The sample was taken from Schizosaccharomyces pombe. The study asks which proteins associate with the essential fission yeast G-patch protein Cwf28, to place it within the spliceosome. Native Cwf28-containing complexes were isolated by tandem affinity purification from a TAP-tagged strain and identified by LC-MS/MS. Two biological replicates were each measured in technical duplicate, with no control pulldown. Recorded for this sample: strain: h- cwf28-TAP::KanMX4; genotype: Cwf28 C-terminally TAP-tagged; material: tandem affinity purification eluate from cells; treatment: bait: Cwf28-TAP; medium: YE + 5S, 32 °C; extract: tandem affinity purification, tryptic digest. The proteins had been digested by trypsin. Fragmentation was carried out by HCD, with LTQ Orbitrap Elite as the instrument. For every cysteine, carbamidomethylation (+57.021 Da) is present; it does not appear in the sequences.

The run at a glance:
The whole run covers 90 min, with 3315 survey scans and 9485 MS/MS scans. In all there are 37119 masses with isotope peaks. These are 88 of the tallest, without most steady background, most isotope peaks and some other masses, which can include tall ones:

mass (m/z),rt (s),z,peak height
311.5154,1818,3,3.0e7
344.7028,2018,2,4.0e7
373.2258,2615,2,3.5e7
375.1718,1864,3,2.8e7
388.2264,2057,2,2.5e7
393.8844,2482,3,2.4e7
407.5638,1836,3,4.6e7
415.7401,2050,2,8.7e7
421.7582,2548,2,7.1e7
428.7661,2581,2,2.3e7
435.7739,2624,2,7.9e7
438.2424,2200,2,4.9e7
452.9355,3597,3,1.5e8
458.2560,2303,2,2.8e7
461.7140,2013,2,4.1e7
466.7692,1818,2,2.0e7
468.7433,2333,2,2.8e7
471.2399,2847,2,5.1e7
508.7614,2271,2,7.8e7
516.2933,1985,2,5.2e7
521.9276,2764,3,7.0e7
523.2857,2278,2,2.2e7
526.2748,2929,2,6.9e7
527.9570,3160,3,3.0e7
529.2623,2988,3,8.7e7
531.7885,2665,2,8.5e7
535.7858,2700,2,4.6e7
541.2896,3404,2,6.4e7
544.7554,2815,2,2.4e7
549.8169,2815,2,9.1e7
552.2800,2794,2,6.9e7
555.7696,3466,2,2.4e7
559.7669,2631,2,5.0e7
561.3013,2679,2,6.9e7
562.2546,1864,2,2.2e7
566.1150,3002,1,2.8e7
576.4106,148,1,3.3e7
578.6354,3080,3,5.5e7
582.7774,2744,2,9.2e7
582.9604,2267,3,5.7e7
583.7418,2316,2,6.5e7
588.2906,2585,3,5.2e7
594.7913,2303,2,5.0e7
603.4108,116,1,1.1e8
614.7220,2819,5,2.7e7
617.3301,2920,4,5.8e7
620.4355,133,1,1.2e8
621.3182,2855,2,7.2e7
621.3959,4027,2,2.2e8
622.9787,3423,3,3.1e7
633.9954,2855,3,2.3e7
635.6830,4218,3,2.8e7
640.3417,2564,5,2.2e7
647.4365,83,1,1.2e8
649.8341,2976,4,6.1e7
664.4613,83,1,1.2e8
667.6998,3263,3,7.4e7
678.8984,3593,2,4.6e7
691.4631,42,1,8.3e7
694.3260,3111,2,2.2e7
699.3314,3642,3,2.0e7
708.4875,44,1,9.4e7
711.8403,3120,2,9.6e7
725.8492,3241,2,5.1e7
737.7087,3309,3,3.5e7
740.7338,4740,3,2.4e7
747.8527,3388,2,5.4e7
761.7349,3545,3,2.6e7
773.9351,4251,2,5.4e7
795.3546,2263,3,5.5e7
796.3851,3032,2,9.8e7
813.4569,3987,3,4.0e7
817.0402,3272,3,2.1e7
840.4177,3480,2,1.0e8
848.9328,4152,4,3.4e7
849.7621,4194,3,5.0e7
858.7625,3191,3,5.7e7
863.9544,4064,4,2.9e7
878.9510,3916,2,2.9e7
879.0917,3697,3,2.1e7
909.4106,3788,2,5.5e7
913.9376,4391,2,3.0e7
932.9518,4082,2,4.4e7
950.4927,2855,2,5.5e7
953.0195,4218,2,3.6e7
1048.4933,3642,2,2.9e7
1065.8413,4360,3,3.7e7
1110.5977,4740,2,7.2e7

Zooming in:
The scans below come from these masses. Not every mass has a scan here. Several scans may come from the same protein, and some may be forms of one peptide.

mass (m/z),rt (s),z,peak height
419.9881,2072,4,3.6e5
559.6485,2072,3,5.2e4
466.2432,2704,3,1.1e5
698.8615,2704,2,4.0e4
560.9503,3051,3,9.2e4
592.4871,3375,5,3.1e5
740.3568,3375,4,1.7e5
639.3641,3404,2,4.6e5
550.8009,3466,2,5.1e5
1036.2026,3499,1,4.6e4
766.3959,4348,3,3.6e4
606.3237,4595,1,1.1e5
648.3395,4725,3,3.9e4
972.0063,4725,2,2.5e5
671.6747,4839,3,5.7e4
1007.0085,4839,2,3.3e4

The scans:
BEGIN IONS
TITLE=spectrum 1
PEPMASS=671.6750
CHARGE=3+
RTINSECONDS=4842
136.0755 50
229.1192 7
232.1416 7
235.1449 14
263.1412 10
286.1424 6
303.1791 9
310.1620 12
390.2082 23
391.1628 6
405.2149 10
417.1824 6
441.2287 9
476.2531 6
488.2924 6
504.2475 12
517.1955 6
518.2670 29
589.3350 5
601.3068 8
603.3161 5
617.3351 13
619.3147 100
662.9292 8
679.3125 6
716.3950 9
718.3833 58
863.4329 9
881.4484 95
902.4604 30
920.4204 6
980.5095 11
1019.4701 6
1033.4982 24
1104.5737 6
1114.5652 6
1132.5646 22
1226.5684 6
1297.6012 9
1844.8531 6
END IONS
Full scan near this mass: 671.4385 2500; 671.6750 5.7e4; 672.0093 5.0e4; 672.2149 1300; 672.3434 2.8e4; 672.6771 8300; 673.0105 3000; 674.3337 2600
Ion assignments: 136.0755 (Imm-Y) | 229.1192 (b2) | 232.1416 (y2) | 286.1424 (b3) | 303.1791 (y3) | 310.1620 (y6 2+) | 390.2082 (y4) | 391.1628 (internal-DGFA) | 417.1824 (internal-VADM) | 441.2287 (y8 2+) | 476.2531 (a5) | 504.2475 (b5) | 518.2670 (y5) | 589.3350 (a6) | 601.3068 (y6-H2O) | 617.3351 (b6) | 619.3147 (y6) | 716.3950 (b7) | 718.3833 (y7) | 863.4329 (y8-H2O) | 881.4484 (y8) | 902.4604 (b9) | 980.5095 (y9) | 1033.4982 (b10) | 1104.5737 (a11) | 1114.5652 (b11-H2O) | 1132.5646 (b11) | 1226.5684 (y11) | 1297.6012 (y12)
Top hit: LDGFALVADMVYVTQSAGR (firm, 99%)
Source protein: Pre-mRNA-splicing factor brr2 (brr2, Q9UT24)

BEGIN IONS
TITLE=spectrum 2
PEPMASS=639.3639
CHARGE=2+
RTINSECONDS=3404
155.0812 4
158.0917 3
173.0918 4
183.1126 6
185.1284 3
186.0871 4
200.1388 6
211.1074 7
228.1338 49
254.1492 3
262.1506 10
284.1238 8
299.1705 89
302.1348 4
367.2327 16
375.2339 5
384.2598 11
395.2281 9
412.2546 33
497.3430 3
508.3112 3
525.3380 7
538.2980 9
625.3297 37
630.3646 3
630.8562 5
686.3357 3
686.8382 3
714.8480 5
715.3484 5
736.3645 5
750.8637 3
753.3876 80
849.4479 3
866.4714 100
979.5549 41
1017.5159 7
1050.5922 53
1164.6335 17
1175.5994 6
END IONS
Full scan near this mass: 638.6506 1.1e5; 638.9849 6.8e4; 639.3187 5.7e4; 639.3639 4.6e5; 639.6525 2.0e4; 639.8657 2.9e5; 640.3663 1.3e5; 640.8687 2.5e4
Ion assignments: 158.0917 (y1-NH3) | 185.1284 (internal-AL) | 186.0871 (internal-NA) | 200.1388 (a2) | 211.1074 (b2-NH3) | 228.1338 (b2) | 262.1506 (y2) | 299.1705 (b3) | 375.2339 (y3) | 384.2598 (a4) | 395.2281 (b4-NH3) | 412.2546 (b4) | 497.3430 (a5) | 508.3112 (b5-NH3) | 525.3380 (b5) | 538.2980 (y4) | 625.3297 (y5) | 630.8562 (precursor-NH3 2+) | 736.3645 (y6-NH3) | 753.3876 (y6) | 849.4479 (y7-NH3) | 866.4714 (y7) | 979.5549 (y8) | 1050.5922 (y9) | 1164.6335 (y10)
Top hit: INALLQSYISR (firm, 99%)
Source protein: Pre-mRNA-splicing factor brr2 (brr2, Q9UT24)

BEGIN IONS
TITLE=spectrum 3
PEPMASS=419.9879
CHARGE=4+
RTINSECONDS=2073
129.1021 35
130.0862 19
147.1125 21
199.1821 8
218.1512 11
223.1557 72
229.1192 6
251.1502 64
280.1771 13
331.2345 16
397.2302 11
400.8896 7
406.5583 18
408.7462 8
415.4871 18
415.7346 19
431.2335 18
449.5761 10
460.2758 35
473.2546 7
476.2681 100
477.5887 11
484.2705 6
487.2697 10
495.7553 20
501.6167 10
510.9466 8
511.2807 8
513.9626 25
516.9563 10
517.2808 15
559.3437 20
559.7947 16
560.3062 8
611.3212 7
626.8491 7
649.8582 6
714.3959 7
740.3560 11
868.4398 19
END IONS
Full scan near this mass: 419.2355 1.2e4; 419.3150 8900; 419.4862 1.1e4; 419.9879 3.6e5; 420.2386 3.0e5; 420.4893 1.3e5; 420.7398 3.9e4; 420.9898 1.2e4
Ion assignments: 129.1021 (y1-H2O) | 130.0862 (y1-NH3) | 147.1125 (y1) | 218.1512 (y2) | 223.1557 (a2) | 229.1192 (internal-VE) | 251.1502 (b2) | 280.1771 (y5 2+) | 331.2345 (y3) | 406.5583 (b10 3+) | 408.7462 (y7 2+) | 415.4871 (precursor-H2O 4+) | 415.7346 (precursor-NH3 4+) | 431.2335 (b7 2+) | 449.5761 (b11 3+) | 460.2758 (y4) | 476.2681 (y12 3+) | 487.2697 (b12 3+) | 495.7553 (b8 2+) | 510.9466 (b13 3+) | 511.2807 (b13 3+ isotope) | 513.9626 (y13 3+) | 559.3437 (y5) | 559.7947 (b9 2+) | 714.3959 (b6-H2O) | 740.3560 (internal-PVREEE)
Top hit: HIPVREEEKVELAK (firm, 99%)
Source protein: Pre-mRNA-splicing factor brr2 (brr2, Q9UT24)

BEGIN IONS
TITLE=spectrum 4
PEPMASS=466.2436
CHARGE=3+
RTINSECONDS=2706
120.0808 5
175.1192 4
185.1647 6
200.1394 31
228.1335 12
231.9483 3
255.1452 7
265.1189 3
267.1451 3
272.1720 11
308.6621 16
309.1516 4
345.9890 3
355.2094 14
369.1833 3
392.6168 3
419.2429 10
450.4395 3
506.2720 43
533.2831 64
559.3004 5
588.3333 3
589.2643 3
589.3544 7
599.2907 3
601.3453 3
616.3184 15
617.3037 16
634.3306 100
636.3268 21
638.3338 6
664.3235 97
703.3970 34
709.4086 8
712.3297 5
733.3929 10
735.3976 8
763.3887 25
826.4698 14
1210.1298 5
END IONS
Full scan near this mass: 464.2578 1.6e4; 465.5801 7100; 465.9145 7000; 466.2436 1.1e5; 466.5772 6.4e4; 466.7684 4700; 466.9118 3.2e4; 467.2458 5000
Ion assignments: 120.0808 (b2-NH3 2+) | 175.1192 (y1) | 200.1394 (internal-VQ-CO) | 228.1335 (internal-VQ) | 255.1452 (y2-NH3) | 267.1451 (b4 2+) | 272.1720 (y2) | 308.6621 (y5-H2O 2+) | 419.2429 (b3) | 506.2720 (y4) | 533.2831 (b4) | 616.3184 (y5-H2O) | 617.3037 (y5-NH3) | 634.3306 (y5) | 636.3268 (a5) | 664.3235 (b5) | 733.3929 (y6) | 735.3976 (a6) | 763.3887 (b6)
Top hit: RVYNMVQSFPR (firm, 99%)
Source protein: Pre-mRNA-splicing factor brr2 (brr2, Q9UT24)

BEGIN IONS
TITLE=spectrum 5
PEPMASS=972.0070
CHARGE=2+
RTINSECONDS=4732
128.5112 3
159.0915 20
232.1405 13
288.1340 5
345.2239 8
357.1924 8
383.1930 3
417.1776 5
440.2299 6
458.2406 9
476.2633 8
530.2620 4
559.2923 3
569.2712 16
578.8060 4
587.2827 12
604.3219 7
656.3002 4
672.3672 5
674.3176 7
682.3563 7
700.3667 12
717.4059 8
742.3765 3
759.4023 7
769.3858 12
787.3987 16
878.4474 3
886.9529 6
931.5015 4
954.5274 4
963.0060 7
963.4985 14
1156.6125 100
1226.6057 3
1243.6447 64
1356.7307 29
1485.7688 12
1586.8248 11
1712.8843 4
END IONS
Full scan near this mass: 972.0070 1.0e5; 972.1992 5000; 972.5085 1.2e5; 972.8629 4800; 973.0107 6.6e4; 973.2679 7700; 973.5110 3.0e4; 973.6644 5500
Ion assignments: 159.0915 (Imm-W) | 232.1405 (y2) | 288.1340 (internal-WT) | 345.2239 (y3) | 357.1924 (b3) | 417.1776 (internal-WTE) | 440.2299 (b4-H2O) | 458.2406 (b4) | 476.2633 (y4) | 530.2620 (internal-IWTE) | 569.2712 (b5-H2O) | 578.8060 (y10 2+) | 587.2827 (b5) | 604.3219 (y5) | 672.3672 (a6) | 682.3563 (b6-H2O) | 700.3667 (b6) | 717.4059 (y6) | 759.4023 (a7) | 769.3858 (b7-H2O) | 787.3987 (b7) | 878.4474 (y15-NH3 2+) | 886.9529 (y15 2+) | 931.5015 (y8) | 963.0060 (precursor-H2O 2+) | 963.4985 (precursor-NH3 2+) | 1156.6125 (y10) | 1226.6057 (b11) | 1243.6447 (y11) | 1356.7307 (y12) | 1485.7688 (y13) | 1586.8248 (y14)
Top hit: GIWTELSPQDVLQMLGR (firm, 99%)
Source protein: Pre-mRNA-splicing factor brr2 (brr2, Q9UT24)

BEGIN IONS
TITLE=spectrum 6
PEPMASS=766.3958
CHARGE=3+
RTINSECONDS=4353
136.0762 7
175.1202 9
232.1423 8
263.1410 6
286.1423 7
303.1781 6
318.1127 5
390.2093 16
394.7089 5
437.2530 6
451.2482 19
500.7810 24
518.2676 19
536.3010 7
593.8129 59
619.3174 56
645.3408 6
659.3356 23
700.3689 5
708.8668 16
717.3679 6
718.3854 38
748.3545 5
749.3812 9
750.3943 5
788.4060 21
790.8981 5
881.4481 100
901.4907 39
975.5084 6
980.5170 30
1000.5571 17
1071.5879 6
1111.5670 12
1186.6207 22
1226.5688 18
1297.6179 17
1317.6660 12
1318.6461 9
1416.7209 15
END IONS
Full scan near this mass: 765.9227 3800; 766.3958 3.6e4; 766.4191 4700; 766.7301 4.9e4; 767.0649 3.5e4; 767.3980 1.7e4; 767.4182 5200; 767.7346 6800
Relative to scan 1, this peptide measures about 284.16 Da heavier. Recurring here: that scan's y4, y5, y6, y7, y8, y9, y11 and y12. Moved by the same mass: that scan's b5 to 788.4060 (b7 here), b6 to 901.4907 (b8 here), b7 to 1000.5571 (b9 here), b9 to 1186.6207 (b11 here), b10 to 1317.6660 (b12 here).
Ion assignments: 136.0762 (Imm-Y) | 175.1202 (y1) | 232.1423 (y2) | 263.1410 (internal-VY) | 286.1423 (internal-LDG) | 303.1781 (y3) | 318.1127 (internal-ADM) | 390.2093 (y4) | 394.7089 (b7 2+) | 451.2482 (b8 2+) | 500.7810 (b9 2+) | 518.2676 (y5) | 536.3010 (b10 2+) | 593.8129 (b11 2+) | 619.3174 (y6) | 659.3356 (b12 2+) | 700.3689 (y7-H2O) | 708.8668 (b13 2+) | 717.3679 (b6) | 718.3854 (y7) | 788.4060 (b7) | 790.8981 (y15 2+) | 881.4481 (y8) | 901.4907 (b8) | 980.5170 (y9) | 1000.5571 (b9) | 1071.5879 (b10) | 1111.5670 (y10) | 1186.6207 (b11) | 1226.5688 (y11) | 1297.6179 (y12) | 1317.6660 (b12) | 1416.7209 (b13)
Top hit: QRLDGFALVADMVYVTQSAGR (firm, 99%)
Source protein: Pre-mRNA-splicing factor brr2 (brr2, Q9UT24)

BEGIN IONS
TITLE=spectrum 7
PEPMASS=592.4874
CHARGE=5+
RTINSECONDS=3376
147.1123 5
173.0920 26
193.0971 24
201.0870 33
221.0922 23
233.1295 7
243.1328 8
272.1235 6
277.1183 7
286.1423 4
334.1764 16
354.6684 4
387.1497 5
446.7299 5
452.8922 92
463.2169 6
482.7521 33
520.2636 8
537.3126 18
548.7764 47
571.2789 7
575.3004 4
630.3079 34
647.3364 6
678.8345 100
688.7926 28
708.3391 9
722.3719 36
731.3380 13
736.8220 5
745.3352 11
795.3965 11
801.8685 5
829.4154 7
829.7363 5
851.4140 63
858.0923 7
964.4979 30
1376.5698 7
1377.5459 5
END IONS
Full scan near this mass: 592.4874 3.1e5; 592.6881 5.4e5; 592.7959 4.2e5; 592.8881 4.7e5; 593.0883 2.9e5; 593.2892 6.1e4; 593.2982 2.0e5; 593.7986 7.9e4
Ion assignments: 173.0920 (a2) | 193.0971 (internal-YG-CO) | 201.0870 (b2) | 221.0922 (internal-YG) | 272.1235 (b3) | 286.1423 (y5 2+) | 354.6684 (y6 2+) | 387.1497 (b4) | 446.7299 (y8 2+) | 452.8922 (y12 3+) | 520.2636 (y9 2+) | 548.7764 (y10 2+) | 571.2789 (y5) | 630.3079 (y11 2+) | 678.8345 (y12 2+) | 688.7926 (b13 2+) | 708.3391 (y6) | 736.8220 (b14-NH3 2+) | 745.3352 (b14 2+) | 795.3965 (y21 3+) | 801.8685 (b15 2+) | 858.0923 (y23 3+) | 1376.5698 (b13)
Top hit: AEADSTSDENLKDLLPYGFAIHHAGMR (firm, 99%)
Source protein: Pre-mRNA-splicing factor brr2 (brr2, Q9UT24)

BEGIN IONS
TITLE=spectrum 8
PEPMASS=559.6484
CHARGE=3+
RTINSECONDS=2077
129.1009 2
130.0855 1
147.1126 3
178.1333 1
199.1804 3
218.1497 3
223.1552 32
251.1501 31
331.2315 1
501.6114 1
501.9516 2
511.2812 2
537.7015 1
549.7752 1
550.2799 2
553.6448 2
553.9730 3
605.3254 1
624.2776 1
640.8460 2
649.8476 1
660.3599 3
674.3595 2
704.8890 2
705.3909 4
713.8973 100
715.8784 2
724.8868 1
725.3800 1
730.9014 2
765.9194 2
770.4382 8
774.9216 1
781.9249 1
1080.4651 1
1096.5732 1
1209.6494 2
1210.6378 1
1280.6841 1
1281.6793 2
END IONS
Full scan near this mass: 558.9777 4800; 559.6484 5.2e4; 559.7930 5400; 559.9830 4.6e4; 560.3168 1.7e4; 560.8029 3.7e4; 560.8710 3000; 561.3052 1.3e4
The same neutral mass as scan 3, at another charge and at about the same time. The peaks in common include scan 3's b2, y1, y2 and y3.
Ion assignments: 129.1009 (y1-H2O) | 130.0855 (y1-NH3) | 147.1126 (y1) | 218.1497 (y2) | 223.1552 (a2) | 251.1501 (b2) | 331.2315 (y3) | 553.6448 (precursor-H2O 3+) | 553.9730 (precursor-NH3 3+) | 704.8890 (y12-H2O 2+) | 705.3909 (y12-NH3 2+) | 713.8973 (y12 2+) | 765.9194 (b13 2+) | 770.4382 (y13 2+)
Top hit: HIPVREEEKVELAK (good, 90%)
Source protein: Pre-mRNA-splicing factor brr2 (brr2, Q9UT24)

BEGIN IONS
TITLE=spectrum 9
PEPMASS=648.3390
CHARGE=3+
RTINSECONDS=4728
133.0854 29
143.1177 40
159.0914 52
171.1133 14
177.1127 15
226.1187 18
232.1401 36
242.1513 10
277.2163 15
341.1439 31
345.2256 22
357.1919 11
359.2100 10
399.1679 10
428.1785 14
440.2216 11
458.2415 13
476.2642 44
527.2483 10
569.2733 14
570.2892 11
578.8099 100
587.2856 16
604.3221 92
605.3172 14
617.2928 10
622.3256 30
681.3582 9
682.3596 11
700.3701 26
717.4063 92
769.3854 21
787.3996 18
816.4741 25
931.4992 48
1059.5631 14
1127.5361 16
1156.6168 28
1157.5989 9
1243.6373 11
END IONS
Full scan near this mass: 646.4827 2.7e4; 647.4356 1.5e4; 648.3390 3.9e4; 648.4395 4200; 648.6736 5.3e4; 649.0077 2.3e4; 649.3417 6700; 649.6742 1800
Same neutral mass as scan 5, in a different charge state and at about the same time. Shared peaks include scan 5's y3, y4, y5, y6, y8, y10, y10 2+ and y11.
Ion assignments: 143.1177 (a2) | 159.0914 (Imm-W) | 171.1133 (b2) | 226.1187 (internal-PQ) | 232.1401 (y2) | 242.1513 (internal-LQ) | 341.1439 (internal-PQD) | 345.2256 (y3) | 357.1919 (b3) | 359.2100 (y6 2+) | 428.1785 (internal-SPQD) | 458.2415 (b4) | 476.2642 (y4) | 569.2733 (b5-H2O) | 570.2892 (y10-NH3 2+) | 578.8099 (y10 2+) | 587.2856 (b5) | 604.3221 (y5) | 622.3256 (y11 2+) | 681.3582 (internal-PQDVLQ) | 682.3596 (b6-H2O) | 700.3701 (b6) | 717.4063 (y6) | 769.3854 (b7-H2O) | 787.3996 (b7) | 816.4741 (y7) | 931.4992 (y8) | 1059.5631 (y9) | 1127.5361 (b10) | 1156.6168 (y10) | 1243.6373 (y11)
Top hit: GIWTELSPQDVLQMLGR (firm, 99%)
Source protein: Pre-mRNA-splicing factor brr2 (brr2, Q9UT24)

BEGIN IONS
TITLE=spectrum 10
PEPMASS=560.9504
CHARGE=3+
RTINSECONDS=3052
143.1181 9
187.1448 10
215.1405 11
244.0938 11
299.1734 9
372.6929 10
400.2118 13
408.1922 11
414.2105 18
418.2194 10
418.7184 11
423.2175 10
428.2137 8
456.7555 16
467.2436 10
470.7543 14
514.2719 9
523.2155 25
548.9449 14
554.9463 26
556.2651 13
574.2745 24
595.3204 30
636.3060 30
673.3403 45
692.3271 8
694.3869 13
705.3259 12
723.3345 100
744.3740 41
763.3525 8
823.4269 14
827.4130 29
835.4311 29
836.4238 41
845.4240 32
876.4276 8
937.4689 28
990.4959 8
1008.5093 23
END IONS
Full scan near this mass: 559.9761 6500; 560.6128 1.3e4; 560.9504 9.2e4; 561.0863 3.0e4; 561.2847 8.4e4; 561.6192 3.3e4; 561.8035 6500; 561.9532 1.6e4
Ion assignments: 187.1448 (internal-TL-CO) | 215.1405 (internal-TL) | 372.6929 (b7 2+) | 400.2118 (b3) | 408.1922 (y3) | 414.2105 (b8-H2O 2+) | 418.7184 (y7 2+) | 423.2175 (b8 2+) | 470.7543 (b9-H2O 2+) | 514.2719 (b10-H2O 2+) | 523.2155 (y4) | 554.9463 (precursor-H2O 3+) | 556.2651 (b5-H2O) | 574.2745 (b5) | 636.3060 (y5) | 673.3403 (b6) | 705.3259 (y6-H2O) | 723.3345 (y6) | 744.3740 (b7) | 827.4130 (b8-H2O) | 836.4238 (y7) | 845.4240 (b8) | 937.4689 (y8) | 990.4959 (y9-H2O) | 1008.5093 (y9)
Top hit: RGWSSVATLSLDTCK (firm, 99%)
Source protein: Pre-mRNA-splicing factor brr2 (brr2, Q9UT24)

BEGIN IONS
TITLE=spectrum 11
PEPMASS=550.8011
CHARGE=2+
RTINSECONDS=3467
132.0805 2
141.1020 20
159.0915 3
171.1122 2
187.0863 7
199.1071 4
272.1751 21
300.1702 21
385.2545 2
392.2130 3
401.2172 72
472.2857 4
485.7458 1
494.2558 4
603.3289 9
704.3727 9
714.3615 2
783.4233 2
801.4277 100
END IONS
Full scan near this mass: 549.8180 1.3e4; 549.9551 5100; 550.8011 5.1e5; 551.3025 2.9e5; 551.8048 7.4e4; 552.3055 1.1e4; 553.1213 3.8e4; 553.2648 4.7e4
Ion assignments: 159.0915 (Imm-W) | 171.1122 (internal-PT-CO) | 199.1071 (internal-PT) | 272.1751 (a2) | 300.1702 (b2) | 385.2545 (y3) | 392.2130 (y7-H2O 2+) | 401.2172 (y7 2+) | 472.2857 (y4) | 485.7458 (y8-NH3 2+) | 494.2558 (y8 2+) | 603.3289 (y5) | 704.3727 (y6) | 783.4233 (y7-H2O) | 801.4277 (y7)
Top hit: LWPTMSPLR (firm, 99%)
Source protein: Pre-mRNA-splicing factor brr2 (brr2, Q9UT24)

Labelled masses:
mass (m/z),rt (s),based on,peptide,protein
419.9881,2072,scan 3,HIPVREEEKVELAK,brr2
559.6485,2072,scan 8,HIPVREEEKVELAK,brr2
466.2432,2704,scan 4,RVYNMVQSFPR,brr2
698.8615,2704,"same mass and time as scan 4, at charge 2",RVYNMVQSFPR,brr2
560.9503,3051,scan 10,RGWSSVATLSLDTCK,brr2
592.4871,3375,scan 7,AEADSTSDENLKDLLPYGFAIHHAGMR,brr2
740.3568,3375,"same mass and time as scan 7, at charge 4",AEADSTSDENLKDLLPYGFAIHHAGMR,brr2
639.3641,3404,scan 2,INALLQSYISR,brr2
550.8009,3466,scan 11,LWPTMSPLR,brr2
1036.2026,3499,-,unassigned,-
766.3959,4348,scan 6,QRLDGFALVADMVYVTQSAGR,brr2
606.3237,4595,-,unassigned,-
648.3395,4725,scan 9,GIWTELSPQDVLQMLGR,brr2
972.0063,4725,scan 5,GIWTELSPQDVLQMLGR,brr2
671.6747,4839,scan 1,LDGFALVADMVYVTQSAGR,brr2
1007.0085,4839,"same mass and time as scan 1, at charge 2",LDGFALVADMVYVTQSAGR,brr2

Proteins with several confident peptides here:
- Scans 1, 2, 3, 4, 5, 6, 7, 8, 9, 10 and 11: 9 peptides of Pre-mRNA-splicing factor brr2 (brr2, Q9UT24). These scans cover residues 803-829, 878-894, 1064-1077, 1097-1128, 1140-1154, 1160-1168 and 1211-1221 of its 2176 residues.